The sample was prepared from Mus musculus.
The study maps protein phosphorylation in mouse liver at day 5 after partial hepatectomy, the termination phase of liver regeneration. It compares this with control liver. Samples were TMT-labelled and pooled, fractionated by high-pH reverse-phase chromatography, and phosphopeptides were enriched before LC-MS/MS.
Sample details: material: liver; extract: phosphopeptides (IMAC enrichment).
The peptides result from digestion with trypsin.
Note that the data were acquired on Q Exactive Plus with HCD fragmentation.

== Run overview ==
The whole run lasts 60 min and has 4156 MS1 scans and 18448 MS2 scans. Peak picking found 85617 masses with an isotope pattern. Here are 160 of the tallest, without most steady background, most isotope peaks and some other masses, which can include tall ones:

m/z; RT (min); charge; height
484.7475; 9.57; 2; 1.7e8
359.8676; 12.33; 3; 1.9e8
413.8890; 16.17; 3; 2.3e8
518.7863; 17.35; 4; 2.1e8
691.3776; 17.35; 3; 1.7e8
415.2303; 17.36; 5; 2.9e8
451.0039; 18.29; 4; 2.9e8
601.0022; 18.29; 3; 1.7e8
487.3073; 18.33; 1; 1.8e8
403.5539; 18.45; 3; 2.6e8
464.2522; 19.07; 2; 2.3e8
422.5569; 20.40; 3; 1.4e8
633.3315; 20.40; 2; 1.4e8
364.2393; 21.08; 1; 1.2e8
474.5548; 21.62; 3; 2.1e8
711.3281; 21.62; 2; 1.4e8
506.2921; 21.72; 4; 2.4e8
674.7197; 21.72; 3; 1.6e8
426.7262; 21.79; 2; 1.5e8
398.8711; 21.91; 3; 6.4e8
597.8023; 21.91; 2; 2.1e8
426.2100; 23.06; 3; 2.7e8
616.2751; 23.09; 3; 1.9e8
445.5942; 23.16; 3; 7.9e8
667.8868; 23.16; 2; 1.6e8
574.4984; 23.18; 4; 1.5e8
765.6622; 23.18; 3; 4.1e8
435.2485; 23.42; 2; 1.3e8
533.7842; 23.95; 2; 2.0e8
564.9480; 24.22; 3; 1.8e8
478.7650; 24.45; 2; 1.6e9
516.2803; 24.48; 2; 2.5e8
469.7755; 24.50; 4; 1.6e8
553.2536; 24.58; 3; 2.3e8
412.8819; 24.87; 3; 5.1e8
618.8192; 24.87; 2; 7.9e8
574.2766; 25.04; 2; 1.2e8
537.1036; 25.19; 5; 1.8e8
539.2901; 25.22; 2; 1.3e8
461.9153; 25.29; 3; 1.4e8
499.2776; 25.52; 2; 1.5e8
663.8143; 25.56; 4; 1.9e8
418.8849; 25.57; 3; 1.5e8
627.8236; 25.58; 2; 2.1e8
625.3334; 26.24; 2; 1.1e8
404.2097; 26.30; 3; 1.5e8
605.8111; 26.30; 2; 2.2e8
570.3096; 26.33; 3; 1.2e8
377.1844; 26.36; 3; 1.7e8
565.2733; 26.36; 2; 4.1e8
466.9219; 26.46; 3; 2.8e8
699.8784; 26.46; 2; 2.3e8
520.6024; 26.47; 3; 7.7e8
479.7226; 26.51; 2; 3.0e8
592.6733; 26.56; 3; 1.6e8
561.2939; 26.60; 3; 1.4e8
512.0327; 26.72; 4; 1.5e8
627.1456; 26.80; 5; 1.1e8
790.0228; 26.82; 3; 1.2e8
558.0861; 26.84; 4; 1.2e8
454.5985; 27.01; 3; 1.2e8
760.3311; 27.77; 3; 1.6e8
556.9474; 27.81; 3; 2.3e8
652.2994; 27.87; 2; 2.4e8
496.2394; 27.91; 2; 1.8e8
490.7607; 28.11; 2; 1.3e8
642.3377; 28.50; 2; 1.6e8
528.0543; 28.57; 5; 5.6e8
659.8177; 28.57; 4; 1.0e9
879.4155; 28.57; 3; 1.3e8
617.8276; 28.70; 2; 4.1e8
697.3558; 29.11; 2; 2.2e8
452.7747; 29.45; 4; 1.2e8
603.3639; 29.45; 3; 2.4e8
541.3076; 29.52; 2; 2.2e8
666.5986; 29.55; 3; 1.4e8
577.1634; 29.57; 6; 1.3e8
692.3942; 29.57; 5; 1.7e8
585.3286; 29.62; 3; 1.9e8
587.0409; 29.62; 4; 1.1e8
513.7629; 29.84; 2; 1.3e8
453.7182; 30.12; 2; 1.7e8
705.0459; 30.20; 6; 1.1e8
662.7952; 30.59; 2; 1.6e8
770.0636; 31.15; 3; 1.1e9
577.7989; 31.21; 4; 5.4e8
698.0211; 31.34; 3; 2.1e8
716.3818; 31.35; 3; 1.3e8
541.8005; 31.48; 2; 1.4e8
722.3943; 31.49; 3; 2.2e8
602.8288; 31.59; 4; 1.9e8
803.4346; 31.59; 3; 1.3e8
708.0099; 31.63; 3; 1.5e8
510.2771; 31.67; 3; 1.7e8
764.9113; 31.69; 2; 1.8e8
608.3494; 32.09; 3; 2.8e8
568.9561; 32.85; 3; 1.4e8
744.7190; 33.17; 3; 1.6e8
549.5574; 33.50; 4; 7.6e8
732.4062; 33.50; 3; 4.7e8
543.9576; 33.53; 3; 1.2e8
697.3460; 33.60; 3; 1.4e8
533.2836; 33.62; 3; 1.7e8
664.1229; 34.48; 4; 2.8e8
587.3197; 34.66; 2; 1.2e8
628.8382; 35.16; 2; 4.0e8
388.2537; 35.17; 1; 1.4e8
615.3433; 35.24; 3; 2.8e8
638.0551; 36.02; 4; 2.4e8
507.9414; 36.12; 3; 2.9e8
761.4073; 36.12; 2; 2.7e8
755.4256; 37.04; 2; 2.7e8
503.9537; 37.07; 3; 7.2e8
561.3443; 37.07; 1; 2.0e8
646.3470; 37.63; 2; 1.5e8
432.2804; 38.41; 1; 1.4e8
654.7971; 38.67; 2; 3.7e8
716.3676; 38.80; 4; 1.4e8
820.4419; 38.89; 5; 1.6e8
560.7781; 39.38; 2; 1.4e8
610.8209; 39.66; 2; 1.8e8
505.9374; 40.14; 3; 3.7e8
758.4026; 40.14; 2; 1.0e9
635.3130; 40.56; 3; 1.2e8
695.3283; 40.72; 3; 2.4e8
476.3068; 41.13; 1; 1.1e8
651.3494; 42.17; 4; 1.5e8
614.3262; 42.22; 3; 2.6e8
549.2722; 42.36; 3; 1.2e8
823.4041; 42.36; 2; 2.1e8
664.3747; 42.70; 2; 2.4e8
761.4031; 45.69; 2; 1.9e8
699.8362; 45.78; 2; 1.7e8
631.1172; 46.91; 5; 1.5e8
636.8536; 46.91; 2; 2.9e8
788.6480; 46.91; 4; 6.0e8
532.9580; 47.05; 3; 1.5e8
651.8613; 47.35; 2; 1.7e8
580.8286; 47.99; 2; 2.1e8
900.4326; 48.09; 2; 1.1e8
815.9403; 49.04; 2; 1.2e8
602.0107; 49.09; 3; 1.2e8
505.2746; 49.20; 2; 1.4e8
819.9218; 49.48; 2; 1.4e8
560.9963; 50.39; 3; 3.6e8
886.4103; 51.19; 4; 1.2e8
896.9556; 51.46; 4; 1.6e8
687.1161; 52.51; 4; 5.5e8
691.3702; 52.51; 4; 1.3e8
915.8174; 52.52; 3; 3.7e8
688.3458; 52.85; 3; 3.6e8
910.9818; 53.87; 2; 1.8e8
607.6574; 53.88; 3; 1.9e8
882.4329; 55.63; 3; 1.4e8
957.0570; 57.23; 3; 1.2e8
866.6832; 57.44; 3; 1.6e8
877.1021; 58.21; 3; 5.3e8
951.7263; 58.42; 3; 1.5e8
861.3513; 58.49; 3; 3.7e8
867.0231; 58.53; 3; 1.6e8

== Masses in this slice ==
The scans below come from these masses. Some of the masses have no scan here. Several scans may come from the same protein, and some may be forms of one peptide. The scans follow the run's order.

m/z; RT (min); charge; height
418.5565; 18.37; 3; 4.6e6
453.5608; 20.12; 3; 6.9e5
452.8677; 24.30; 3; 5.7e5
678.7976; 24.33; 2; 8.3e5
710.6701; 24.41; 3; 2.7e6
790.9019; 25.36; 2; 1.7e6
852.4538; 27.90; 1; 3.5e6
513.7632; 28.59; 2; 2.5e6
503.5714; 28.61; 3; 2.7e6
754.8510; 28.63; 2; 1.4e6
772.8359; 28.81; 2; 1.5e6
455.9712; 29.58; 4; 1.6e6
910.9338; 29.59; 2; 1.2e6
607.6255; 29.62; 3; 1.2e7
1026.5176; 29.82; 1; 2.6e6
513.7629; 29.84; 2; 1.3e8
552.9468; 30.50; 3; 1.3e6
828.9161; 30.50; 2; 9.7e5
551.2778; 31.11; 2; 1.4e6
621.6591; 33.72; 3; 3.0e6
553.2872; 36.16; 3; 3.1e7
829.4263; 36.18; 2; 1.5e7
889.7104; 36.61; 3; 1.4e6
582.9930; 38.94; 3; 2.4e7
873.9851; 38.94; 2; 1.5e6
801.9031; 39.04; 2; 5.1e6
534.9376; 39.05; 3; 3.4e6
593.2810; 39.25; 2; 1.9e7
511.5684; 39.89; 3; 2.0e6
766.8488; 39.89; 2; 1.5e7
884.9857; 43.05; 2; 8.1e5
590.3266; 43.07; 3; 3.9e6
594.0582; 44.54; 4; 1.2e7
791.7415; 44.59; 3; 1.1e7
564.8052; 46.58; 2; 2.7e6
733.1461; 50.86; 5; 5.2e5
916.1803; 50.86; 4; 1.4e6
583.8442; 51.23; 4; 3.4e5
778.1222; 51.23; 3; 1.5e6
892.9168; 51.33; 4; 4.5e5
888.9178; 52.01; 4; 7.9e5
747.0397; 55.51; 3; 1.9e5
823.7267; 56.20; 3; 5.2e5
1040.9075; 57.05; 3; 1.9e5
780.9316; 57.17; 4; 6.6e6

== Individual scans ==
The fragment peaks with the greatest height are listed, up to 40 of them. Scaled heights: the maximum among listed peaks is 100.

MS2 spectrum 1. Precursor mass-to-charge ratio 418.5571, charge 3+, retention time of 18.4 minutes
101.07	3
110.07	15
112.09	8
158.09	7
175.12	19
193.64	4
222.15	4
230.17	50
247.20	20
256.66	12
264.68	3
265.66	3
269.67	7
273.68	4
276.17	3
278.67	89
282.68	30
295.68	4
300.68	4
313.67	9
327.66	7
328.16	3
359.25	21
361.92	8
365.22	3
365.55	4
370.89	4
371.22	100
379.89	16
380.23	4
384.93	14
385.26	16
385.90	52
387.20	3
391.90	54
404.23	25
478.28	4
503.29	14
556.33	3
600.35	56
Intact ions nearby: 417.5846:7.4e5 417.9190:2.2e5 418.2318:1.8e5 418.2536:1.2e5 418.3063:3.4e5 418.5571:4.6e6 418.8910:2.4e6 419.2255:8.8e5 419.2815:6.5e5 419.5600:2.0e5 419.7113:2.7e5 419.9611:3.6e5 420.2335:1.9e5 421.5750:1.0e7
Peak annotations: {"175.12": "y1", "276.17": "y2", "404.23": "y3", "503.29": "y4", "600.35": "y5", "300.68": "y5²⁺", "193.64": "b1²⁺", "327.66": "b3²⁺", "158.09": "y1-NH3", "387.20": "y3-NH3", "278.67": "b3-H3PO4²⁺", "385.90": "parent-H3PO4³⁺", "101.07": "imm Q", "112.09": "imm R-NH3", "230.17": "whole tag"}
Potential peptides:
1. (tmt)-RTS(ph)PVQTR [probable, 90%]
2. (tmt)-RT(ph)SPVQTR [unlikely, 10%]
The doubt is over which residue is modified.

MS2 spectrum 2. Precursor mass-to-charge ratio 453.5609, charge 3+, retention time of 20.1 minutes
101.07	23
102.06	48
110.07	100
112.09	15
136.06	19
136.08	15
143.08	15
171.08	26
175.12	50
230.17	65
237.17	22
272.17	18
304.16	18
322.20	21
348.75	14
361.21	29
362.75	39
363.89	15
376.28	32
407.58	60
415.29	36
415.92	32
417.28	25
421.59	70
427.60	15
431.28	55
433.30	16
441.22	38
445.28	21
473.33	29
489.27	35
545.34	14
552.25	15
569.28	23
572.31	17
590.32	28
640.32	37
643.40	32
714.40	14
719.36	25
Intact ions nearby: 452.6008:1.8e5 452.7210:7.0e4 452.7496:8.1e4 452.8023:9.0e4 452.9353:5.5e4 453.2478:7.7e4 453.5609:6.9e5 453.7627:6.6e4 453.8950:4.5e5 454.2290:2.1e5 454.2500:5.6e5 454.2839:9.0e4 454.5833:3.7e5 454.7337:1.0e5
Peak annotations: {"175.12": "y1", "304.16": "y2", "441.22": "y3", "569.28": "y4", "640.32": "y5", "361.21": "b1", "489.27": "b2", "590.32": "b3", "719.36": "b4", "552.25": "y4-NH3", "572.31": "b3-H2O", "101.07": "imm Q", "102.06": "imm E", "110.07": "imm H", "112.09": "imm R-NH3", "230.17": "whole tag"}
Potential peptides:
1. (tmt)-MQTEAQHER [confident, 99%]

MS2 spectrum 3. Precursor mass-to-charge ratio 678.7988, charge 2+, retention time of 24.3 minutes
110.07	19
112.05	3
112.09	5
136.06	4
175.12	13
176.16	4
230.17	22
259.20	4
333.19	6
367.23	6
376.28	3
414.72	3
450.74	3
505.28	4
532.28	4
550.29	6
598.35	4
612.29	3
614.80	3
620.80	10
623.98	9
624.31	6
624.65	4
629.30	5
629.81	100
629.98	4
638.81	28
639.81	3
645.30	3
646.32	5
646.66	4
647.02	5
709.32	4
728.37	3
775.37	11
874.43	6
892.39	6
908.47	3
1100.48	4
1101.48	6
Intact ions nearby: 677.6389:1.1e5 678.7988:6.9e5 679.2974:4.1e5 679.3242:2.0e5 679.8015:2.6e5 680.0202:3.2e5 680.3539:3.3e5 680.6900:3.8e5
Peak annotations: {"175.12": "y1", "709.32": "y6", "367.23": "b1", "892.39": "y8-H3PO4", "550.29": "b3-H3PO4", "629.81": "parent-H3PO4²⁺", "110.07": "imm H", "112.09": "imm R-NH3", "230.17": "whole tag"}
Potential peptides:
1. (tmt)-HNS(ph)WSSSSR [probable, 85%]
2. other [unlikely, 15%]

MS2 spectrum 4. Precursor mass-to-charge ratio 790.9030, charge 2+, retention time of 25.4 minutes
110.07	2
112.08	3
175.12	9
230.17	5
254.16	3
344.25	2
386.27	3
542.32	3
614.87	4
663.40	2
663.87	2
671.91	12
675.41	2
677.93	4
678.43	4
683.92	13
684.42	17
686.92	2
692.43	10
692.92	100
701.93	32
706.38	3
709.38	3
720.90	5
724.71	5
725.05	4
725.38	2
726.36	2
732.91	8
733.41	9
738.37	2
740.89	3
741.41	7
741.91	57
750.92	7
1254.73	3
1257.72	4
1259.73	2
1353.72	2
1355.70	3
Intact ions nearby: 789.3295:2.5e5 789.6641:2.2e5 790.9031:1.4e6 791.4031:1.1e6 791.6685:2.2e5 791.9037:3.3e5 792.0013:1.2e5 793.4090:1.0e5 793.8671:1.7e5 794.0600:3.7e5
Peak annotations: none made
Potential peptides: unknown

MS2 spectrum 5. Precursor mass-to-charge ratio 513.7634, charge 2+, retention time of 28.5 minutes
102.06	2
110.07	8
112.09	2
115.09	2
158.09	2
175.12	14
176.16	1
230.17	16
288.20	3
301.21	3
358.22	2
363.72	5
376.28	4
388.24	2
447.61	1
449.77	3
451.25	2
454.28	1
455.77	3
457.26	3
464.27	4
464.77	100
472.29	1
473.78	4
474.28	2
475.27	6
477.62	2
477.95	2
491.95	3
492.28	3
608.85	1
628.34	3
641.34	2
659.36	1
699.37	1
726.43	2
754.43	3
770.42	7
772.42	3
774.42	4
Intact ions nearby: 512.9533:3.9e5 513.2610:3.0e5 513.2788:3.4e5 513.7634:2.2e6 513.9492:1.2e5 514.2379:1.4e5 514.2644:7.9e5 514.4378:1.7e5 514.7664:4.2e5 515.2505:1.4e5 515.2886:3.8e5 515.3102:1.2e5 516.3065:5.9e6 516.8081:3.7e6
Peak annotations: {"175.12": "y1", "288.20": "y2", "301.21": "b1", "388.24": "b2", "475.27": "b3", "158.09": "y1-NH3", "454.28": "y4-H3PO4", "628.34": "y6-H3PO4", "457.26": "b3-H2O", "641.34": "b5-H3PO4", "754.43": "b6-H3PO4", "464.77": "parent-H3PO4²⁺", "112.09": "imm R-NH3", "230.17": "whole tag"}
Potential peptides:
1. (tmt)-ASSPS(ph)LR [possible, 50%]
2. (tmt)-ASS(ph)PSLR [possible, 45%]
The doubt is over which residue is modified.

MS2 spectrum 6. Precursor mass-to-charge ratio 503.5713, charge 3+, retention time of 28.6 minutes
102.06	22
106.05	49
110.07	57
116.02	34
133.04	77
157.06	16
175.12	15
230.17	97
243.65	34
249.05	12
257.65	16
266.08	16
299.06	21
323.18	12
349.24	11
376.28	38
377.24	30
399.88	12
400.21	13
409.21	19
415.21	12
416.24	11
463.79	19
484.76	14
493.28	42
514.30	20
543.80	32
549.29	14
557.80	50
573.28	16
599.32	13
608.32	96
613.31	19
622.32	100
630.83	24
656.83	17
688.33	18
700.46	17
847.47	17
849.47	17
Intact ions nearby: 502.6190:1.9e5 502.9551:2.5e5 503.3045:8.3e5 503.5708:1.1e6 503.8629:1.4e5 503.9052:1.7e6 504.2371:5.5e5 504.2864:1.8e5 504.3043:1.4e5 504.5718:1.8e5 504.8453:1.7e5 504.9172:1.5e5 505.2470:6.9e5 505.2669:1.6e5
Peak annotations: {"106.05": "y1", "266.08": "y2", "377.24": "b1", "514.30": "b2", "257.65": "b2²⁺", "493.28": "b6²⁺", "557.80": "b7²⁺", "622.32": "b8²⁺", "484.76": "b6-NH3²⁺", "549.29": "b7-NH3²⁺", "613.31": "b8-H2O²⁺", "349.24": "a1", "102.06": "imm E", "110.07": "imm H", "133.04": "imm C(cam)", "230.17": "whole tag"}
Potential peptides:
1. (tmt)-FHTVRDEEC(cam)S [confident, 99%]

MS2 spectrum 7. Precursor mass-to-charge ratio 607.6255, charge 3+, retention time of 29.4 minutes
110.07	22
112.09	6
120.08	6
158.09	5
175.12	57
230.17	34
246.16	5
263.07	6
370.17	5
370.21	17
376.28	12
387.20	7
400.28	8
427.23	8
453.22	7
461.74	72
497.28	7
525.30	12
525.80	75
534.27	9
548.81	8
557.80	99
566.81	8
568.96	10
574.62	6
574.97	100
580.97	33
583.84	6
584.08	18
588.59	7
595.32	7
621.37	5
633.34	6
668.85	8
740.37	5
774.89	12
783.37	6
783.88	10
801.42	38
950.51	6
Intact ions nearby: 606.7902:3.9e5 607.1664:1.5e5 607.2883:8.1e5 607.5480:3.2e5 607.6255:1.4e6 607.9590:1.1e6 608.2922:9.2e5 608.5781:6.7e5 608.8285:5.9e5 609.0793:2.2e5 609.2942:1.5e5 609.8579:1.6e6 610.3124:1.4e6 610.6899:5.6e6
Peak annotations: {"175.12": "y1", "387.20": "y3", "534.27": "y4", "633.34": "y5", "801.42": "y7", "370.21": "b4²⁺", "427.23": "b5²⁺", "158.09": "y1-NH3", "370.17": "y3-NH3", "461.74": "b6-H3PO4²⁺", "595.32": "b9-H3PO4²⁺", "668.85": "b10-H3PO4²⁺", "774.89": "b12-H3PO4²⁺", "574.97": "parent-H3PO4³⁺", "110.07": "imm H", "112.09": "imm R-NH3", "120.08": "imm F", "230.17": "whole tag"}
Potential peptides:
1. (tmt)-THRDNS(ph)PAVFPDR [confident, 99%]

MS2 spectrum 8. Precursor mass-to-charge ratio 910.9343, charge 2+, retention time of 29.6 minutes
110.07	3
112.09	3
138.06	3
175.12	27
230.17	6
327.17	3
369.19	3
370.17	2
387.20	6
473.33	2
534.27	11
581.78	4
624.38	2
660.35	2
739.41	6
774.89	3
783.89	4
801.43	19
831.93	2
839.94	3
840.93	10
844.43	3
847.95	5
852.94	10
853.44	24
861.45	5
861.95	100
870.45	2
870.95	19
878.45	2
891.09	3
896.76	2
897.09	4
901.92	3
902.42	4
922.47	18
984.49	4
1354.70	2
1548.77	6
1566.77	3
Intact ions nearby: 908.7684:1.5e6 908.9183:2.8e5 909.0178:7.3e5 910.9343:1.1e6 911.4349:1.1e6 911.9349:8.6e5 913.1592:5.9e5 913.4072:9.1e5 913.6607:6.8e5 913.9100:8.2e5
Same neutral mass as scan 7, at another charge and at about the same time. Recurring here: that scan's y1, y3, y4 and y7.
Peak annotations: {"175.12": "y1", "387.20": "y3", "534.27": "y4", "801.43": "y7", "624.38": "b3", "739.41": "b4", "369.19": "y3-H2O", "370.17": "y3-NH3", "870.45": "y8-H3PO4", "984.49": "y9-H3PO4", "922.47": "b6-H3PO4", "1548.77": "b12-H3PO4", "774.89": "b12-H3PO4²⁺", "861.95": "parent-H3PO4²⁺", "901.92": "parent-H2O²⁺", "902.42": "parent-NH3²⁺", "110.07": "imm H", "112.09": "imm R-NH3", "230.17": "whole tag"}
Potential peptides:
1. (tmt)-THRDNS(ph)PAVFPDR [confident, 99%]

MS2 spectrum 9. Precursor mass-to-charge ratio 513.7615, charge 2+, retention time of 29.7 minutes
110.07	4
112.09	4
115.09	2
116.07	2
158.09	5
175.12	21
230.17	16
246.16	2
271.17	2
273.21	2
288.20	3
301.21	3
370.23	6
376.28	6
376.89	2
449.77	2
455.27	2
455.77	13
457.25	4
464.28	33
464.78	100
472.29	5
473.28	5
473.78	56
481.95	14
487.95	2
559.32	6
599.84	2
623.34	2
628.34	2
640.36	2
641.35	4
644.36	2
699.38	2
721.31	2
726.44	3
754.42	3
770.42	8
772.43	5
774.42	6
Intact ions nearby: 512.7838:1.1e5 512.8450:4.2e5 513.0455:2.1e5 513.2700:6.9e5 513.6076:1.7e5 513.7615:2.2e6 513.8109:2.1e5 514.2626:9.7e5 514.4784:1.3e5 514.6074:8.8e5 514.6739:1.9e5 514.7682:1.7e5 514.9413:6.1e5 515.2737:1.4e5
Peak annotations: {"175.12": "y1", "288.20": "y2", "472.29": "y4", "559.32": "y5", "301.21": "b1", "158.09": "y1-NH3", "271.17": "y2-NH3", "628.34": "y6-H3PO4", "370.23": "b2-H3PO4", "641.35": "b5-H3PO4", "721.31": "b5-H2O", "754.42": "b6-H3PO4", "273.21": "a1", "464.78": "parent-H3PO4²⁺", "112.09": "imm R-NH3", "230.17": "whole tag"}
Potential peptides:
1. (tmt)-AS(ph)SPSLR [confident, 98%]

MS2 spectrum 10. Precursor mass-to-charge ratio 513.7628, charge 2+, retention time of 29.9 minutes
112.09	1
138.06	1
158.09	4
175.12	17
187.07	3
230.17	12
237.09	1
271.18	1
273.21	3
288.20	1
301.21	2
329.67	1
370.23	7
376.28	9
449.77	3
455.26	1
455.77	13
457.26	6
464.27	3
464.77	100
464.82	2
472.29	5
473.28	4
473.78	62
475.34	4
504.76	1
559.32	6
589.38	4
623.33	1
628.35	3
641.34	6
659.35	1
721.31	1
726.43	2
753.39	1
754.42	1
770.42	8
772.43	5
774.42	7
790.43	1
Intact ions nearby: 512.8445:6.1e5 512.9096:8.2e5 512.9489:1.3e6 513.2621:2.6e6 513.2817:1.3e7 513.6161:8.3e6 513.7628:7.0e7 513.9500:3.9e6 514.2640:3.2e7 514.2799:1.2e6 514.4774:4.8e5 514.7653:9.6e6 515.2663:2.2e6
The same precursor as scan 9 and at about the same time. Recurring here: that scan's b1, y1, y2, y4 and y5.
Peak annotations: {"175.12": "y1", "288.20": "y2", "472.29": "y4", "559.32": "y5", "301.21": "b1", "158.09": "y1-NH3", "271.18": "y2-NH3", "455.26": "y4-NH3", "628.35": "y6-H3PO4", "370.23": "b2-H3PO4", "457.26": "b3-H3PO4", "641.34": "b5-H3PO4", "721.31": "b5-H2O", "273.21": "a1", "464.77": "parent-H3PO4²⁺", "504.76": "parent-H2O²⁺", "112.09": "imm R-NH3", "230.17": "whole tag"}
Potential peptides:
1. (tmt)-AS(ph)SPSLR [probable, 95%]

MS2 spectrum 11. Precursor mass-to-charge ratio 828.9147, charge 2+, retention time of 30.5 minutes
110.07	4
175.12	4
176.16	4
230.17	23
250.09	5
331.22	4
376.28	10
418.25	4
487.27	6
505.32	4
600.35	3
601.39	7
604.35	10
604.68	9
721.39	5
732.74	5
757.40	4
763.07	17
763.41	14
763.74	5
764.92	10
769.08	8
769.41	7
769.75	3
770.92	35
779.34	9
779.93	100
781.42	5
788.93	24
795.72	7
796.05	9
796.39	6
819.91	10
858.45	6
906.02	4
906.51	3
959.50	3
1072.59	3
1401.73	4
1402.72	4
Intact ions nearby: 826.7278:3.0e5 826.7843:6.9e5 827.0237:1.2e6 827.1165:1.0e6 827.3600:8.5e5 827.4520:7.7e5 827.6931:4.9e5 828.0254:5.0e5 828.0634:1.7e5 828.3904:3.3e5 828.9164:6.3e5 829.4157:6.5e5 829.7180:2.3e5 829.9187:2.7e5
Peak annotations: {"376.28": "y1", "505.32": "y2", "721.39": "y4", "858.45": "y5", "959.50": "y6", "1072.59": "y7", "331.22": "b1", "418.25": "b2", "487.27": "b3-H3PO4", "600.35": "b4-H3PO4", "779.93": "parent-H3PO4²⁺", "819.91": "parent-H2O²⁺", "110.07": "imm H", "230.17": "whole tag"}
Potential peptides:
1. (tmt)-TSS(ph)LTHSEEK(tmt) [probable, 95%]

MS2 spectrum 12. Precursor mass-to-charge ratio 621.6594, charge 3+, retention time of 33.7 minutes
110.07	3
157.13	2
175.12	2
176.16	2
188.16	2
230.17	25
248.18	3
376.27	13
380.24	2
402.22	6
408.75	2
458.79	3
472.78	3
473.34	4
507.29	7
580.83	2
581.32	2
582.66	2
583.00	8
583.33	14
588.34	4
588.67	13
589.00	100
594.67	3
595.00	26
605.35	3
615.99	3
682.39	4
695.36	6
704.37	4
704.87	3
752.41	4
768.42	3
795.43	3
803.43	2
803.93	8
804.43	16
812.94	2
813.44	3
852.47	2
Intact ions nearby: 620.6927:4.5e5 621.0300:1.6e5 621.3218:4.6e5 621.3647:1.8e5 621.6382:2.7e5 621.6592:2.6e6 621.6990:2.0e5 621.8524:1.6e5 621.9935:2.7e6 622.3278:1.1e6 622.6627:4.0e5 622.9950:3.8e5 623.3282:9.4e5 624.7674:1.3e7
Peak annotations: {"376.27": "y1", "605.35": "y3", "752.41": "y4", "402.22": "b2", "380.24": "b3²⁺", "408.75": "b4²⁺", "472.78": "b5²⁺", "682.39": "y8-H3PO4²⁺", "507.29": "b6-H3PO4²⁺", "580.83": "b7-H3PO4²⁺", "695.36": "b9-H3PO4²⁺", "589.00": "parent-H3PO4³⁺", "615.99": "parent-NH3³⁺", "230.17": "whole tag"}
Potential peptides:
1. (tmt)-GDK(tmt)GQS(ph)FNDK(tmt) [confident, 99%]

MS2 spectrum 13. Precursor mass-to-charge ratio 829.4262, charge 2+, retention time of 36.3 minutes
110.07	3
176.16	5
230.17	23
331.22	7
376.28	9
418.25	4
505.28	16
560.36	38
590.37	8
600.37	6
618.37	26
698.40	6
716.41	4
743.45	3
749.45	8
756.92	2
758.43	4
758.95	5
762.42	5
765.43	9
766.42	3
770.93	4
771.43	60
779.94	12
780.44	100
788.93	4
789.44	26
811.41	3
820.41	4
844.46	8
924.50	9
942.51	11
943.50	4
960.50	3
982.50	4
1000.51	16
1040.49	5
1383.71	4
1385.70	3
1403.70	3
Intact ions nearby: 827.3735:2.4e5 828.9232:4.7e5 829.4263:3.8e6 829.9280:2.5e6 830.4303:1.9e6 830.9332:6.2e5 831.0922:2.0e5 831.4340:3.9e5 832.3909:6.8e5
Peak annotations: {"376.28": "y1", "560.36": "y3", "1040.49": "y7", "331.22": "b1", "418.25": "b2", "505.28": "b3", "618.37": "b4", "844.46": "b6", "716.41": "y5-H3PO4", "942.51": "y7-H3PO4", "1000.51": "b8-H3PO4", "590.37": "a4", "780.44": "parent-H3PO4²⁺", "230.17": "whole tag"}
Potential peptides:
1. (tmt)-TSSLPESS(ph)PSK(tmt) [probable, 85%]
2. (tmt)-TSSLPES(ph)SPSK(tmt) [unlikely, 15%]
The doubt is over which residue is modified.

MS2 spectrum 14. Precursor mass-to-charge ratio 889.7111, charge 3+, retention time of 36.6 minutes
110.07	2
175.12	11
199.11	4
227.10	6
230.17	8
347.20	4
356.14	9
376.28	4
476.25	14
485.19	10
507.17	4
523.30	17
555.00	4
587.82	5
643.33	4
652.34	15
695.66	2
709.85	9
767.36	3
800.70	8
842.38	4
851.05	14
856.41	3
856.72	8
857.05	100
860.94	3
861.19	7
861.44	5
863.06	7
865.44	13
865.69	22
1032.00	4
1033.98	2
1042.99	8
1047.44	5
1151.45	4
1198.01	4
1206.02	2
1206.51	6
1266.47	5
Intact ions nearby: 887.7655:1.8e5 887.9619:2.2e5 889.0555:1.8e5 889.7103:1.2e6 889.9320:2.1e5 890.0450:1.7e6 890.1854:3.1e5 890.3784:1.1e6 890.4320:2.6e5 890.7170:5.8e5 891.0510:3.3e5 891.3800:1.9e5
Peak annotations: none made
Potential peptides: unassigned

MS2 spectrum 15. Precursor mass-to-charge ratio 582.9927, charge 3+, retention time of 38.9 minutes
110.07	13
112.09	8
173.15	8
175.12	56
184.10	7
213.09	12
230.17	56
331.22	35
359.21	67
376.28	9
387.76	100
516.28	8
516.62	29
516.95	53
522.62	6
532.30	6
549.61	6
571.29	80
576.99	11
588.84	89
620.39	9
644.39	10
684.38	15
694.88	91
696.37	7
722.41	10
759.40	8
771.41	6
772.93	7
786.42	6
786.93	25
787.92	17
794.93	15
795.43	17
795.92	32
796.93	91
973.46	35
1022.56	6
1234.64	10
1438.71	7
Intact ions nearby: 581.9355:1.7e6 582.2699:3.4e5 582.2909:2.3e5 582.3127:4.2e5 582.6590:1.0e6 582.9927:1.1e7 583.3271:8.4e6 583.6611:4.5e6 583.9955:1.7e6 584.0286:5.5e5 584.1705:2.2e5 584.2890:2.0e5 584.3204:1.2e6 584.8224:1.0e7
Peak annotations: {"175.12": "y1", "387.76": "y4²⁺", "532.30": "y7²⁺", "588.84": "y8²⁺", "694.88": "y10²⁺", "359.21": "b1", "571.29": "b3", "684.38": "b4", "771.41": "b5", "973.46": "b7", "722.41": "b9²⁺", "786.93": "b10²⁺", "644.39": "y3-NH3", "576.99": "parent-H2O³⁺", "213.09": "int. PD", "112.09": "imm R-NH3", "230.17": "whole tag"}
Potential peptides:
1. (tmt)-EPDLSSDIK(tmt)ER [confident, 99%]

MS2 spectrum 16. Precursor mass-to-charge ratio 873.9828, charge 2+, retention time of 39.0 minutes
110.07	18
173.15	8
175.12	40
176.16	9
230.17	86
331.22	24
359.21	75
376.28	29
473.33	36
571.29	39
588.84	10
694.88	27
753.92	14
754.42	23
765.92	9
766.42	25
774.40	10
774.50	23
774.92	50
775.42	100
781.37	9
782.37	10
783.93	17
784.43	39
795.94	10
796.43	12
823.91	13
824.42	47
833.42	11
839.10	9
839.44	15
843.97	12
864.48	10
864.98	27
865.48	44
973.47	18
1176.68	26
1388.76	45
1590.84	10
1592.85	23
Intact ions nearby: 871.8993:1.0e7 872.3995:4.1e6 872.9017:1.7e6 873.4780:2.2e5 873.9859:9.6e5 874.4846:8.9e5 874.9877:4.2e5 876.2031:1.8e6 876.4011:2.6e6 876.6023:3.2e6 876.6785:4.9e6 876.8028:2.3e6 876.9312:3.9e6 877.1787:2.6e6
The same neutral mass as scan 15, in a different charge state and at about the same time. Shared peaks include scan 15's b1, b3, b7, y1, y8²⁺ and y10²⁺.
Peak annotations: {"175.12": "y1", "774.50": "y4", "1176.68": "y8", "588.84": "y8²⁺", "1388.76": "y10", "694.88": "y10²⁺", "359.21": "b1", "571.29": "b3", "973.47": "b7", "331.22": "a1", "864.98": "parent-H2O²⁺", "865.48": "parent-NH3²⁺", "230.17": "whole tag"}
Potential peptides:
1. (tmt)-EPDLSSDIK(tmt)ER [probable, 90%]

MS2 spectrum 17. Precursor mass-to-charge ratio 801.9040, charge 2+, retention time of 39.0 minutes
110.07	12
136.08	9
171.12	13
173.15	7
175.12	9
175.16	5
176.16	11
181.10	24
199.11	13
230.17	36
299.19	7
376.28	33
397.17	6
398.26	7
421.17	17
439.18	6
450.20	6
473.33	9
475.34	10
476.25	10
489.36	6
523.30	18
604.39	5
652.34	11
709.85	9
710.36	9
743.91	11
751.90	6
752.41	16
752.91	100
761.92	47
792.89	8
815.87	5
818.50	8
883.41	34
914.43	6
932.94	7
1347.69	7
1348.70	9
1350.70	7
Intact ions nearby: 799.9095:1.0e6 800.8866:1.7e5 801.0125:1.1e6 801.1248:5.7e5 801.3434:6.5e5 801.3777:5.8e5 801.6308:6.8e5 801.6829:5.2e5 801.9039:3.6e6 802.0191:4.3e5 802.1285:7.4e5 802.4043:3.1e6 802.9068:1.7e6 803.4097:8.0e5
Peak annotations: {"376.28": "y1", "489.36": "y2", "818.50": "y6", "397.17": "b1", "398.26": "b2-H3PO4", "752.91": "parent-H3PO4²⁺", "792.89": "parent-H2O²⁺"}
Potential peptides:
1. (tmt)-S(ph)VC(cam)EGSNALK(tmt) [confident, 99%]

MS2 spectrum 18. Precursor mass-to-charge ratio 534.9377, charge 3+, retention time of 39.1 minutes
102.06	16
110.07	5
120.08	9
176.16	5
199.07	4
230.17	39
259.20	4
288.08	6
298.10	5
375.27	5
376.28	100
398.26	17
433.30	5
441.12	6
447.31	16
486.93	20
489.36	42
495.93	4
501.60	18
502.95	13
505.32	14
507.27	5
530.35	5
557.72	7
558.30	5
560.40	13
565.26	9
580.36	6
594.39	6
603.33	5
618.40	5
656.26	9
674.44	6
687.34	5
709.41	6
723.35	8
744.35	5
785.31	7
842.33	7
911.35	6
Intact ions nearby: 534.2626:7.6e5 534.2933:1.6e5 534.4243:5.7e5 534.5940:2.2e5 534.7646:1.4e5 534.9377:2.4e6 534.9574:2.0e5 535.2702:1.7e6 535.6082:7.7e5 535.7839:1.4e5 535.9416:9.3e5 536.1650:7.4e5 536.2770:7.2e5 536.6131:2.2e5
Peak annotations: {"376.28": "y1", "489.36": "y2", "560.40": "y3", "674.44": "y4", "656.26": "b3", "785.31": "b4", "842.33": "b5", "398.26": "b2-H3PO4", "744.35": "b5-H3PO4", "911.35": "b6-H2O", "102.06": "imm E", "230.17": "whole tag"}
Potential peptides:
1. (tmt)-S(ph)VC(cam)EGSNALK(tmt) [confident, 99%]

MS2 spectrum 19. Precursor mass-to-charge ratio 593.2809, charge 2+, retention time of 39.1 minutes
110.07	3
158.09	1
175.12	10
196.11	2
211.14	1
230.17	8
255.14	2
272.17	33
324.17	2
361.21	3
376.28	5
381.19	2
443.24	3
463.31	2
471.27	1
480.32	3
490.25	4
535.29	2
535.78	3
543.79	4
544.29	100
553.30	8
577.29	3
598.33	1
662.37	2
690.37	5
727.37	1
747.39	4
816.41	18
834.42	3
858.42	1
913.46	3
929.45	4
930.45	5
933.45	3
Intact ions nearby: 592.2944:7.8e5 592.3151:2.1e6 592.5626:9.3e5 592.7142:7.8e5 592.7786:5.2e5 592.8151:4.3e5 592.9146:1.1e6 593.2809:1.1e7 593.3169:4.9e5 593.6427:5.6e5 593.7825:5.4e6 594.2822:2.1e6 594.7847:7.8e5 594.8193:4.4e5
Peak annotations: {"175.12": "y1", "272.17": "y2", "361.21": "b1", "490.25": "b2", "577.29": "b3", "690.37": "b4", "747.39": "b5", "158.09": "y1-NH3", "255.14": "y2-NH3", "598.33": "y6-H3PO4", "727.37": "y7-H3PO4", "816.41": "b6-H3PO4", "913.46": "b7-H3PO4", "662.37": "a4", "544.29": "parent-H3PO4²⁺", "230.17": "whole tag"}
Potential peptides:
1. (tmt)-MESLGS(ph)PR [confident, 99%]

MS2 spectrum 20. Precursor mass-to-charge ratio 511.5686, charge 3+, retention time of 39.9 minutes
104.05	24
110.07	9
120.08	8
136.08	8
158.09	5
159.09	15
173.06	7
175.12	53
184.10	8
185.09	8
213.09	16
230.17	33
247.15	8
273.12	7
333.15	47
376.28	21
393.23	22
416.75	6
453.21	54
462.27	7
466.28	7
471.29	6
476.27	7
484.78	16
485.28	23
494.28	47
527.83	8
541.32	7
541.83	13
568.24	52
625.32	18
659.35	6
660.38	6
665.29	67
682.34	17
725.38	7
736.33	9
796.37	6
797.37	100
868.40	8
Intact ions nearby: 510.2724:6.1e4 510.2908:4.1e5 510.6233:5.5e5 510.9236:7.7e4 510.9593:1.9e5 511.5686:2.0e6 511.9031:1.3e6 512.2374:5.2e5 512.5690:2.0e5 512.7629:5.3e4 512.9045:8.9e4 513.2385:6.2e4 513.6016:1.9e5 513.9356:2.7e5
Peak annotations: {"175.12": "y1", "453.21": "y3", "568.24": "y4", "665.29": "y5", "333.15": "y5²⁺", "736.33": "y6", "393.23": "b1", "494.28": "b2", "625.32": "b3", "682.34": "b4", "797.37": "b5", "868.40": "b6", "158.09": "y1-NH3", "273.12": "y2-NH3", "476.27": "b2-H2O", "466.28": "a2", "173.06": "int. GD", "185.09": "int. PD-CO", "213.09": "int. PD", "104.05": "imm M", "136.08": "imm Y", "230.17": "whole tag"}
Potential peptides:
1. (tmt)-YTMGDAPDYDR [confident, 99%]

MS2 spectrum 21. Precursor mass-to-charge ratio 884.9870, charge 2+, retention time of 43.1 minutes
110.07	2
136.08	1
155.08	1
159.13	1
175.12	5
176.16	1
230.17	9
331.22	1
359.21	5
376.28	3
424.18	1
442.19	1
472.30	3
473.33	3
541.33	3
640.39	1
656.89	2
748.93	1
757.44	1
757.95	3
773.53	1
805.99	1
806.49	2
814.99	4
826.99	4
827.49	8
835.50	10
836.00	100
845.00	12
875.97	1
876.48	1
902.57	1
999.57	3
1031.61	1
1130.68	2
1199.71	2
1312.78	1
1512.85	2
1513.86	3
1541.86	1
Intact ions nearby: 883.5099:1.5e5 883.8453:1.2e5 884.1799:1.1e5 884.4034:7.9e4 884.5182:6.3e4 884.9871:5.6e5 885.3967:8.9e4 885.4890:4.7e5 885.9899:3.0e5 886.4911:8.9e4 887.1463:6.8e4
Peak annotations: {"175.12": "y1", "773.53": "y4", "902.57": "y5", "1031.61": "y6", "1130.68": "y7", "359.21": "b1", "472.30": "b2", "1199.71": "y8-H3PO4", "1312.78": "y9-H3PO4", "656.89": "y9-H3PO4²⁺", "541.33": "b3-H3PO4", "640.39": "b4-H3PO4", "748.93": "b9-H3PO4²⁺", "331.22": "a1", "836.00": "parent-H3PO4²⁺", "875.97": "parent-H2O²⁺", "876.48": "parent-NH3²⁺", "230.17": "whole tag"}
Potential peptides:
1. (tmt)-ELS(ph)VEEQIK(tmt)R [confident, 99%]

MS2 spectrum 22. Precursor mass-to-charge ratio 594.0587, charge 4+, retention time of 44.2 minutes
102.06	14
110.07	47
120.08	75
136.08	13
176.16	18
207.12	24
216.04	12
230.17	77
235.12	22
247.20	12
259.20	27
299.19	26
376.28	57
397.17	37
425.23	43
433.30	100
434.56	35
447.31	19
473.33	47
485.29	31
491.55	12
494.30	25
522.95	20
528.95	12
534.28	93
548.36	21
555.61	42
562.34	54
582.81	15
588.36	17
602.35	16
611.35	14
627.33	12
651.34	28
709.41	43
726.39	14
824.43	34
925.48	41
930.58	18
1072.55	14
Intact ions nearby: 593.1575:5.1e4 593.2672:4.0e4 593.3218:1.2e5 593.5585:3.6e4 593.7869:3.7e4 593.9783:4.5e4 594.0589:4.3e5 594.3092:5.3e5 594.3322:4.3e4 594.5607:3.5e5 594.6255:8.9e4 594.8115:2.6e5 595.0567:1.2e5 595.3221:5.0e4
Peak annotations: {"376.28": "y1", "433.30": "y2", "562.34": "y3", "709.41": "y4", "824.43": "y5", "925.48": "y6", "1072.55": "y7", "397.17": "b1", "534.28": "b5²⁺", "582.81": "b6²⁺", "651.34": "b7²⁺", "434.56": "b7³⁺", "555.61": "b10³⁺", "485.29": "b5-H3PO4²⁺", "602.35": "b7-H3PO4²⁺", "207.12": "int. PH-CO", "235.12": "int. PH", "102.06": "imm E", "110.07": "imm H", "120.08": "imm F", "230.17": "whole tag"}
Potential peptides:
1. (tmt)-S(ph)PSK(tmt)EPHFTDFEGK(tmt) [confident, 99%]

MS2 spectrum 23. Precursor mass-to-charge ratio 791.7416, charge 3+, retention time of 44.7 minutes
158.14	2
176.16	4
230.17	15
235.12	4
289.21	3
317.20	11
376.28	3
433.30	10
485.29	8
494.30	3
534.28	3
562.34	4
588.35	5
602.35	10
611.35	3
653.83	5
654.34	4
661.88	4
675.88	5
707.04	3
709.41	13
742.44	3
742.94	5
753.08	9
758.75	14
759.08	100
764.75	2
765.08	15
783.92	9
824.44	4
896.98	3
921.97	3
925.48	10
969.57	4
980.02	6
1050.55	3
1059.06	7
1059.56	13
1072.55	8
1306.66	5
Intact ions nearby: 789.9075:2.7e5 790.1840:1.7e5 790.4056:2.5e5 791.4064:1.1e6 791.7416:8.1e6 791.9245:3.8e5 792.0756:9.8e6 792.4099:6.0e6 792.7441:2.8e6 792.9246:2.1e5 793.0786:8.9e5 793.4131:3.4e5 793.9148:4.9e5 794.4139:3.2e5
The same neutral mass as scan 22, at another charge and at about the same time. A modification may sit on another residue here, which would move the fragments between the two sites. Recurring here: scan 22's b5²⁺, y1, y2, y3, y4, y5, y6 and y7.
Peak annotations: {"376.28": "y1", "433.30": "y2", "562.34": "y3", "709.41": "y4", "824.44": "y5", "925.48": "y6", "1072.55": "y7", "1306.66": "y9", "653.83": "y9²⁺", "896.98": "y11²⁺", "317.20": "b1", "534.28": "b5²⁺", "980.02": "y13-H3PO4²⁺", "969.57": "b5-H3PO4", "485.29": "b5-H3PO4²⁺", "602.35": "b7-H3PO4²⁺", "675.88": "b8-H3PO4²⁺", "783.92": "b10-H3PO4²⁺", "921.97": "b12-H3PO4²⁺", "289.21": "a1", "759.08": "parent-H3PO4³⁺", "235.12": "int. PH", "230.17": "whole tag"}
Potential peptides:
1. (tmt)-SPS(ph)K(tmt)EPHFTDFEGK(tmt) [confident, 98%]

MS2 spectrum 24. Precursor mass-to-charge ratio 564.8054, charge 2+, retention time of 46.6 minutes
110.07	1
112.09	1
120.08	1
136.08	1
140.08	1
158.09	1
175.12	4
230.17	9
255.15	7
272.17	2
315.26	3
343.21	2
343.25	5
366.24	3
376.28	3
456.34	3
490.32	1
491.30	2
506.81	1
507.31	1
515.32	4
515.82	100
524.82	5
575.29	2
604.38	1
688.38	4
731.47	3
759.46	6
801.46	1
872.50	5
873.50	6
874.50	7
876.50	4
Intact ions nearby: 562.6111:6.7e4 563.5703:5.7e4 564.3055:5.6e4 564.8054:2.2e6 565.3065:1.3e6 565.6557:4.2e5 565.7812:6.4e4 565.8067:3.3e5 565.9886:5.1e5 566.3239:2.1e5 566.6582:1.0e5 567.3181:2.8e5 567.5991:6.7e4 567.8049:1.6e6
Peak annotations: {"175.12": "y1", "272.17": "y2", "343.21": "y3", "343.25": "b1", "456.34": "b2", "158.09": "y1-NH3", "255.15": "y2-NH3", "575.29": "y5-H3PO4", "688.38": "y6-H3PO4", "759.46": "b5-H3PO4", "315.26": "a1", "515.82": "parent-H3PO4²⁺", "112.09": "imm R-NH3", "136.08": "imm Y", "230.17": "whole tag"}
Potential peptides:
1. (tmt)-ILYS(ph)APR [confident, 99%]

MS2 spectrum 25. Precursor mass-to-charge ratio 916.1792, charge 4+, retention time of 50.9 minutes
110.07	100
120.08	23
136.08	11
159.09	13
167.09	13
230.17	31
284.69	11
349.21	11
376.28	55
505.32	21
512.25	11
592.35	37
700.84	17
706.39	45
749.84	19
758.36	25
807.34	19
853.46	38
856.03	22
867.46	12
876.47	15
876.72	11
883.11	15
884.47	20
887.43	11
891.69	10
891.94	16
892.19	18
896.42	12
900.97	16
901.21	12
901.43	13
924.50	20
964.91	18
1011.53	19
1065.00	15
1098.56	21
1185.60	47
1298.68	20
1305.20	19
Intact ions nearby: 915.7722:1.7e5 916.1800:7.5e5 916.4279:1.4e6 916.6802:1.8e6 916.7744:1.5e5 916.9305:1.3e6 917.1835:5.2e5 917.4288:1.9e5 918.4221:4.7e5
Peak annotations: {"376.28": "y1", "505.32": "y2", "592.35": "y3", "706.39": "y4", "853.46": "y5", "924.50": "y6", "1011.53": "y7", "1098.56": "y8", "1185.60": "y9", "1298.68": "y10", "867.46": "y15²⁺", "512.25": "b6²⁺", "749.84": "b10²⁺", "807.34": "b11²⁺", "964.91": "b13²⁺", "284.69": "b3-H3PO4²⁺", "349.21": "b4-H3PO4²⁺", "700.84": "b10-H3PO4²⁺", "758.36": "b11-H3PO4²⁺", "1065.00": "b17-H3PO4²⁺", "891.69": "parent-H3PO4⁴⁺", "110.07": "imm H", "120.08": "imm F", "159.09": "imm W", "230.17": "whole tag", "891.94": "parent-H3PO4⁴⁺ M+1", "892.19": "parent-H3PO4⁴⁺ M+2"}
Potential peptides:
1. (tmt)-RLS(ph)ENNC(cam)SLDDWEIGAGHLSSSAFNSEK(tmt) [confident, 99%]

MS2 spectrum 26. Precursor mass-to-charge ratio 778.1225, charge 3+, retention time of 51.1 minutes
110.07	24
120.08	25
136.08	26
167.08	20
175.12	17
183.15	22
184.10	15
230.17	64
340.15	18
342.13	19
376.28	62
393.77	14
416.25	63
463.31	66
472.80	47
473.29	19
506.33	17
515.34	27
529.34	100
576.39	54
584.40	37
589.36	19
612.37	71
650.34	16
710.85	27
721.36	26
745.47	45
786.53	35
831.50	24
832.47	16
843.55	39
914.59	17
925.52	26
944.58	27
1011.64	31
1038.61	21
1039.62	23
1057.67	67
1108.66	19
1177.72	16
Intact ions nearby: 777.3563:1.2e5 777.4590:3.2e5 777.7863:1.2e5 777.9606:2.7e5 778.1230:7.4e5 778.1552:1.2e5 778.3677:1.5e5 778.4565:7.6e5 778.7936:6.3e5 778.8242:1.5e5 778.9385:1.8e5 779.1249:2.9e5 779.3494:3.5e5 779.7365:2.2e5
Peak annotations: {"376.28": "y1", "463.31": "y2", "576.39": "y3", "786.53": "y5", "393.77": "y5²⁺", "843.55": "y6", "914.59": "y7", "1011.64": "y8", "506.33": "y8²⁺", "831.50": "b3", "416.25": "b3²⁺", "944.58": "b4", "472.80": "b4²⁺", "1057.67": "b5", "529.34": "b5²⁺", "1177.72": "y10-H3PO4", "589.36": "y10-H3PO4²⁺", "612.37": "b7-H3PO4²⁺", "745.47": "parent-H3PO4³⁺", "473.29": "int. K(tmt)D", "230.17": "whole tag"}
Potential peptides:
1. (tmt)-EK(tmt)DLLPS(ph)PAGPILSK(tmt) [confident, 99%]

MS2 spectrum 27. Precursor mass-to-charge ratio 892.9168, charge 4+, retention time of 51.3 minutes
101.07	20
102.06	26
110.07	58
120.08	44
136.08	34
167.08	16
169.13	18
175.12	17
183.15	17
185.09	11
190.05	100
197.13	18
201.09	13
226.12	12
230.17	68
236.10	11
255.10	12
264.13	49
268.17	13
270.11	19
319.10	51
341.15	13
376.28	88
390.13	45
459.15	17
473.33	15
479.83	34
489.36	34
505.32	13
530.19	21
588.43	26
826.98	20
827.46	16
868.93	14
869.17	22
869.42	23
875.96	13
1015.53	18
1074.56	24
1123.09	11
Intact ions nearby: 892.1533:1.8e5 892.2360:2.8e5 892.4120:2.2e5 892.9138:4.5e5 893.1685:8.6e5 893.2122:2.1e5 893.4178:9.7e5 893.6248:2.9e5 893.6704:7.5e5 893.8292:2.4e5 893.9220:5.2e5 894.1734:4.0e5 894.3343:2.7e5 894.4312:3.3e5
Peak annotations: {"376.28": "y1", "489.36": "y2", "588.43": "y3", "1074.56": "y17²⁺", "1123.09": "y18²⁺", "190.05": "b1", "319.10": "b2", "390.13": "b3", "255.10": "b2-CH4SO", "459.15": "b4-H2O", "530.19": "b5-H2O", "167.08": "int. PS-H2O", "185.09": "int. PS", "201.09": "int. EA", "226.12": "int. QP", "268.17": "int. PLG", "101.07": "imm Q", "102.06": "imm E", "110.07": "imm H", "120.08": "imm F", "230.17": "whole tag"}
Potential peptides:
1. (ac)-M(ox)EASAAEQPSS(ph)PPPPLGDHC(cam)IHDGDFVVLK(tmt) [possible, 50%]
2. (ac)-M(ox)EAS(ph)AAEQPSSPPPPLGDHC(cam)IHDGDFVVLK(tmt) [unlikely, 25%]
3. (ac)-M(ox)EASAAEQPS(ph)SPPPPLGDHC(cam)IHDGDFVVLK(tmt) [unlikely, 15%]
The doubt is over which residue is modified.

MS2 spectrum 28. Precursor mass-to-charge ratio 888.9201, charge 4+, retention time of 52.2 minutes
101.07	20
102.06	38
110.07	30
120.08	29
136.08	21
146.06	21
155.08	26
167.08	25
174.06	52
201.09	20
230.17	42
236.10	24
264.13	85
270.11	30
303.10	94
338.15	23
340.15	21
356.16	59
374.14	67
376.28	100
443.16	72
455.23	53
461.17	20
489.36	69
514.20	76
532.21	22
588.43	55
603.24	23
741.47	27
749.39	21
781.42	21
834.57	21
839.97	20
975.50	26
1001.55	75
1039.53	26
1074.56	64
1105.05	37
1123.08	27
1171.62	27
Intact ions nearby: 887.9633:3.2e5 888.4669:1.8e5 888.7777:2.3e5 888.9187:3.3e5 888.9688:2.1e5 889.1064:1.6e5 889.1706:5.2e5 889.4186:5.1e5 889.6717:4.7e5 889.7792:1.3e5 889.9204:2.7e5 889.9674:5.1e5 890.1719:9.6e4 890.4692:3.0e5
Peak annotations: {"376.28": "y1", "489.36": "y2", "588.43": "y3", "834.57": "y5", "1074.56": "y17²⁺", "1123.08": "y18²⁺", "1171.62": "y19²⁺", "781.42": "y19³⁺", "174.06": "b1", "303.10": "b2", "374.14": "b3", "461.17": "b4", "532.21": "b5", "603.24": "b6", "443.16": "b4-H2O", "514.20": "b5-H2O", "146.06": "a1", "201.09": "int. EA", "101.07": "imm Q", "102.06": "imm E", "110.07": "imm H", "120.08": "imm F", "230.17": "whole tag"}
Potential peptides:
1. (ac)-MEASAAEQPSS(ph)PPPPLGDHC(cam)IHDGDFVVLK(tmt) [likely, 70%]
2. (ac)-MEASAAEQPS(ph)SPPPPLGDHC(cam)IHDGDFVVLK(tmt) [unlikely, 15%]
The doubt is over which residue is modified.

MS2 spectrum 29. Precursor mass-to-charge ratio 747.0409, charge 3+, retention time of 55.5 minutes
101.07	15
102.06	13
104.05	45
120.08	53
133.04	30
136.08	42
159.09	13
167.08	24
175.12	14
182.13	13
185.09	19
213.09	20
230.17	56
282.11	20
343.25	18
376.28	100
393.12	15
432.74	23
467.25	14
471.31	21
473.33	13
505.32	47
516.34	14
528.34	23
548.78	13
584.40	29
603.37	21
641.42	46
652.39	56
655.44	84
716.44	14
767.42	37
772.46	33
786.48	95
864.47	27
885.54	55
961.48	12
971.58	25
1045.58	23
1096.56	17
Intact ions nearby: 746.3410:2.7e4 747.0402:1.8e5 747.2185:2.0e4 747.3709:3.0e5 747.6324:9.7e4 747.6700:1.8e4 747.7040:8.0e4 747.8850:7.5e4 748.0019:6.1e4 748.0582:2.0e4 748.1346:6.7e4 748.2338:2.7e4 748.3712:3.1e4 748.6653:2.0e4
Peak annotations: {"376.28": "y1", "505.32": "y2", "652.39": "y3", "767.42": "y4", "864.47": "y5", "432.74": "y5²⁺", "343.25": "b1", "471.31": "b2", "584.40": "b3", "655.44": "b4", "786.48": "b5", "885.54": "b6", "1045.58": "b7", "467.25": "y6-H3PO4²⁺", "1096.56": "y7-H3PO4", "548.78": "y7-H3PO4²⁺", "185.09": "int. PD-CO", "213.09": "int. PD", "101.07": "imm Q", "102.06": "imm E", "104.05": "imm M", "120.08": "imm F", "133.04": "imm C(cam)", "136.08": "imm Y", "230.17": "whole tag"}
Potential peptides:
1. (tmt)-IQLAMVC(cam)YS(ph)PDFEK(tmt) [probable, 90%]

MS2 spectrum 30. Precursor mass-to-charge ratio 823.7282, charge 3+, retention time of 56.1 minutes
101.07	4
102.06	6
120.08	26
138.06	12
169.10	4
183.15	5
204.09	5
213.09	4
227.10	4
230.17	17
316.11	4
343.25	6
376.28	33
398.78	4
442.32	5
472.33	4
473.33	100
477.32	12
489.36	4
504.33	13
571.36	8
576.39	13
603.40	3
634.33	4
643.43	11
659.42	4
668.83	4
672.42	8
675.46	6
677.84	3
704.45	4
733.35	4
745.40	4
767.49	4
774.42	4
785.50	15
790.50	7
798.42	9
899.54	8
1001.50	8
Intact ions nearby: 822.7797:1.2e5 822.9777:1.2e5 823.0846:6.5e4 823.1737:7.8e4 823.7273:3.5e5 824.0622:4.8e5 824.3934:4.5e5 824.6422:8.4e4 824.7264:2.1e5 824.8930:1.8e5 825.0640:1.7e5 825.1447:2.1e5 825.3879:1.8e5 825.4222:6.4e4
Peak annotations: {"376.28": "y1", "473.33": "y2", "643.43": "y4", "790.50": "y5", "343.25": "b1", "442.32": "b2", "571.36": "b3", "672.42": "b4", "785.50": "b5", "899.54": "b6", "767.49": "b5-H2O", "102.06": "imm E", "120.08": "imm F", "230.17": "whole tag"}
Potential peptides:
1. (tmt)-IVETINS(ph)DS(ph)DSEFGIPK(tmt) [unlikely, 35%]
2. (tmt)-IVETINSDS(ph)DS(ph)EFGIPK(tmt) [unlikely, 35%]
3. (tmt)-IVETINS(ph)DSDS(ph)EFGIPK(tmt) [unlikely, 30%]
The doubt is over which residue is modified.

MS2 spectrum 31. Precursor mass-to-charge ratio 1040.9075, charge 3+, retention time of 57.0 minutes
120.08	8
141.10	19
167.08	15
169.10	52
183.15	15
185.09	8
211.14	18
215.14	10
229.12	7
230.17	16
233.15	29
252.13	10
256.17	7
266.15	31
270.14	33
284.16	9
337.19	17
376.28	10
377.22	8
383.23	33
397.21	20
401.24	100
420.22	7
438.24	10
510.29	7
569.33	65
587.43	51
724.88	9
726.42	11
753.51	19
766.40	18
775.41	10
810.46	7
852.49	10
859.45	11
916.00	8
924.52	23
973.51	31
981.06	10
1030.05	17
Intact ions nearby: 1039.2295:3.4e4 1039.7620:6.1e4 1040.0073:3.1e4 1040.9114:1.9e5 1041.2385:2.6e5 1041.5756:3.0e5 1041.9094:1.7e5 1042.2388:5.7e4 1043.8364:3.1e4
Peak annotations: {"233.15": "y2", "401.24": "y4", "569.33": "y6", "852.49": "y9", "587.43": "b1", "724.88": "b9²⁺", "775.41": "b10²⁺", "859.45": "b12²⁺", "916.00": "b13²⁺", "973.51": "b14²⁺", "1030.05": "b15²⁺", "215.14": "y2-H2O", "383.23": "y4-H2O", "753.51": "b3-H3PO4", "726.42": "b10-H3PO4²⁺", "766.40": "b10-H2O²⁺", "810.46": "b12-H3PO4²⁺", "924.52": "b14-H3PO4²⁺", "981.06": "b15-H3PO4²⁺", "141.10": "int. PA-CO", "167.08": "int. PS-H2O", "169.10": "int. PA", "183.15": "int. LP-CO", "185.09": "int. PS", "211.14": "int. LP", "229.12": "int. LD", "252.13": "int. TPA-H2O", "266.15": "int. PAP", "270.14": "int. TPA", "284.16": "int. PSV", "337.19": "int. PAPA", "397.21": "int. PALD", "438.24": "int. PAPAT", "510.29": "int. PALDL", "230.17": "whole tag"}
Potential peptides:
1. (tmt)-K(tmt)PS(ph)PTQAAETPALDLPLPSVPAPATL [likely, 75%]
2. (tmt)-K(tmt)PSPTQAAET(ph)PALDLPLPSVPAPATL [unlikely, 10%]
3. other [unlikely, 15%]
The doubt is over which residue is modified.

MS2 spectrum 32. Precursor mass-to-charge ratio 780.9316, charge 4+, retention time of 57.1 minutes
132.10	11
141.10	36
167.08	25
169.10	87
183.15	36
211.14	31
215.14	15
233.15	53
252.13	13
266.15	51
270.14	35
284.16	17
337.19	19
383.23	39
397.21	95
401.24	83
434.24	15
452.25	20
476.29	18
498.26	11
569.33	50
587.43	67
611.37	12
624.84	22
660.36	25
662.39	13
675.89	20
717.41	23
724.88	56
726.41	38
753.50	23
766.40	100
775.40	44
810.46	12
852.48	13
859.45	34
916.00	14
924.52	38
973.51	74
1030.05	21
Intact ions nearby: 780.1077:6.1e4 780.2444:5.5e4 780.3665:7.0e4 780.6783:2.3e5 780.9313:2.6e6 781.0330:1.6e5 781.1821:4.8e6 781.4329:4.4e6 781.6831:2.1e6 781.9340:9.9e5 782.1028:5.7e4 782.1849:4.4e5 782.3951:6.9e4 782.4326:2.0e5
Peak annotations: {"132.10": "y1", "233.15": "y2", "401.24": "y4", "569.33": "y6", "852.48": "y9", "587.43": "b1", "624.84": "b7²⁺", "660.36": "b8²⁺", "724.88": "b9²⁺", "775.40": "b10²⁺", "859.45": "b12²⁺", "916.00": "b13²⁺", "973.51": "b14²⁺", "1030.05": "b15²⁺", "215.14": "y2-H2O", "383.23": "y4-H2O", "753.50": "b3-H3PO4", "611.37": "b8-H3PO4²⁺", "675.89": "b9-H3PO4²⁺", "726.41": "b10-H3PO4²⁺", "766.40": "b10-H2O²⁺", "810.46": "b12-H3PO4²⁺", "924.52": "b14-H3PO4²⁺", "141.10": "int. PA-CO", "169.10": "int. PA", "183.15": "int. LP-CO", "211.14": "int. LP", "252.13": "int. TPA-H2O", "266.15": "int. PAP", "270.14": "int. TPA", "284.16": "int. PSV", "337.19": "int. PAPA", "397.21": "int. PALD", "452.25": "int. PSVPA"}
Potential peptides:
1. (tmt)-K(tmt)PS(ph)PTQAAETPALDLPLPSVPAPATL [probable, 95%]

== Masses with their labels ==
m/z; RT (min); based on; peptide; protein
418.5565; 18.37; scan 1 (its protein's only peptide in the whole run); (tmt)-RTS(ph)PVQTR (site uncertain); Faf1 (rests on one peptide)
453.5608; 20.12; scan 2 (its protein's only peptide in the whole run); (tmt)-MQTEAQHER; Taok3 (rests on one peptide)
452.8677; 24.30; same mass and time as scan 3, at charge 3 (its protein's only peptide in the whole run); (tmt)-HNS(ph)WSSSSR; Edc3 (rests on one peptide)
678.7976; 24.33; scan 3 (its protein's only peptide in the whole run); (tmt)-HNS(ph)WSSSSR; Edc3 (rests on one peptide)
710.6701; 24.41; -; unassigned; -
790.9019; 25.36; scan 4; unassigned; -
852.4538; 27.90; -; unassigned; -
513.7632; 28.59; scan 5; (tmt)-ASSPS(ph)LR (site uncertain); Lima1
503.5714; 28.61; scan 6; (tmt)-FHTVRDEEC(cam)S; Mup1 (or a close relative)
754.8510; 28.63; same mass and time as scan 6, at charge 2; (tmt)-FHTVRDEEC(cam)S; Mup1 (or a close relative)
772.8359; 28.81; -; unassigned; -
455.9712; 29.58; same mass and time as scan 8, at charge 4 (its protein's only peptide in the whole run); (tmt)-THRDNS(ph)PAVFPDR; Ctdp1 (rests on one peptide)
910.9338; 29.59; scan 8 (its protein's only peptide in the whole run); (tmt)-THRDNS(ph)PAVFPDR; Ctdp1 (rests on one peptide)
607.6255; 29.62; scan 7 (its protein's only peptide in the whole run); (tmt)-THRDNS(ph)PAVFPDR; Ctdp1 (rests on one peptide)
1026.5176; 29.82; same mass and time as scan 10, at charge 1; (tmt)-AS(ph)SPSLR; Lima1
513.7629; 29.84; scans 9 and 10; (tmt)-AS(ph)SPSLR; Lima1
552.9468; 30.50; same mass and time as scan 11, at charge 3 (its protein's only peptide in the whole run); (tmt)-TSS(ph)LTHSEEK(tmt); Ranbp3 (rests on one peptide)
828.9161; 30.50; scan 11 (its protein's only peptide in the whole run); (tmt)-TSS(ph)LTHSEEK(tmt); Ranbp3 (rests on one peptide)
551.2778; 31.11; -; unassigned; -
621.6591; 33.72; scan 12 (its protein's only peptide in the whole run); (tmt)-GDK(tmt)GQS(ph)FNDK(tmt); Dlg1 (rests on one peptide)
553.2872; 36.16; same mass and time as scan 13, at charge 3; (tmt)-TSSLPESS(ph)PSK(tmt) (site uncertain); Lima1
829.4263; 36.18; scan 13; (tmt)-TSSLPESS(ph)PSK(tmt) (site uncertain); Lima1
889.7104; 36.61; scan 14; unassigned; -
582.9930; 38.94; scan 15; (tmt)-EPDLSSDIK(tmt)ER; Mup1 (or a close relative)
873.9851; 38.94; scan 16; (tmt)-EPDLSSDIK(tmt)ER; Mup1 (or a close relative)
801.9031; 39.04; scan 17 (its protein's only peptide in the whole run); (tmt)-S(ph)VC(cam)EGSNALK(tmt); Lifr (rests on one peptide)
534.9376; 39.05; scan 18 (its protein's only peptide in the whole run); (tmt)-S(ph)VC(cam)EGSNALK(tmt); Lifr (rests on one peptide)
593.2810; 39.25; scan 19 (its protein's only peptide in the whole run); (tmt)-MESLGS(ph)PR; Tp53bp1 (rests on one peptide)
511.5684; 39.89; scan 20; (tmt)-YTMGDAPDYDR; Gstm2 (or a close relative)
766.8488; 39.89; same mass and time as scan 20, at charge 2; (tmt)-YTMGDAPDYDR; Gstm2 (or a close relative)
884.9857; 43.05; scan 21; (tmt)-ELS(ph)VEEQIK(tmt)R; Lima1
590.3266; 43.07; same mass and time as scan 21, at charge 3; (tmt)-ELS(ph)VEEQIK(tmt)R; Lima1
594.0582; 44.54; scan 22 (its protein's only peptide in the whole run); (tmt)-S(ph)PSK(tmt)EPHFTDFEGK(tmt); Slc38a3 (rests on one peptide)
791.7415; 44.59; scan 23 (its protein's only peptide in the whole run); (tmt)-SPS(ph)K(tmt)EPHFTDFEGK(tmt); Slc38a3 (rests on one peptide)
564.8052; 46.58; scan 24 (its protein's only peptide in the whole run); (tmt)-ILYS(ph)APR; Cldn3 (rests on one peptide)
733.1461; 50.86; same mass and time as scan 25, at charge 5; (tmt)-RLS(ph)ENNC(cam)SLDDWEIGAGHLSSSAFNSEK(tmt); Lima1
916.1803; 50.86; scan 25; (tmt)-RLS(ph)ENNC(cam)SLDDWEIGAGHLSSSAFNSEK(tmt); Lima1
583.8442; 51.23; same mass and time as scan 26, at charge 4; (tmt)-EK(tmt)DLLPS(ph)PAGPILSK(tmt); Aff4
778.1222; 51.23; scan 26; (tmt)-EK(tmt)DLLPS(ph)PAGPILSK(tmt); Aff4
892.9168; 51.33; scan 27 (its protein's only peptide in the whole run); (ac)-M(ox)EASAAEQPSS(ph)PPPPLGDHC(cam)IHDGDFVVLK(tmt) (site uncertain); Trmt6 (rests on one peptide)
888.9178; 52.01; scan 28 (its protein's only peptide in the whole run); (ac)-MEASAAEQPSS(ph)PPPPLGDHC(cam)IHDGDFVVLK(tmt) (site uncertain); Trmt6 (rests on one peptide)
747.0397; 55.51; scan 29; (tmt)-IQLAMVC(cam)YS(ph)PDFEK(tmt); Gstm2
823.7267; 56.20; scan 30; (tmt)-IVETINS(ph)DS(ph)DSEFGIPK(tmt) (site uncertain); Top2b
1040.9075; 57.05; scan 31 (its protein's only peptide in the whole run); (tmt)-K(tmt)PS(ph)PTQAAETPALDLPLPSVPAPATL (site uncertain); Nelfb (rests on one peptide)
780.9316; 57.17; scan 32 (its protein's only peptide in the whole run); (tmt)-K(tmt)PS(ph)PTQAAETPALDLPLPSVPAPATL; Nelfb (rests on one peptide)

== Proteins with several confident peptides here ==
- Scans 5, 9, 10, 13, 21 and 25: 4 peptides of LIM domain and actin-binding protein 1 (Lima1, Q9ERG0). These scans cover residues 223-250, 365-375, 605-611 and 733-742 of its 753 residues.
- Scans 6, 15 and 16: 2 peptides of Major urinary protein 1 (Mup1, P11588). These scans cover residues 74-83 and 141-151 of its 180 residues. Each could also come from a close relative.
- Scans 20 and 29: 2 peptides of Glutathione S-transferase Mu 2 (Gstm2, P15626). These scans cover residues 33-43 and 109-122 of its 218 residues. 1 of the peptides could also come from a close relative.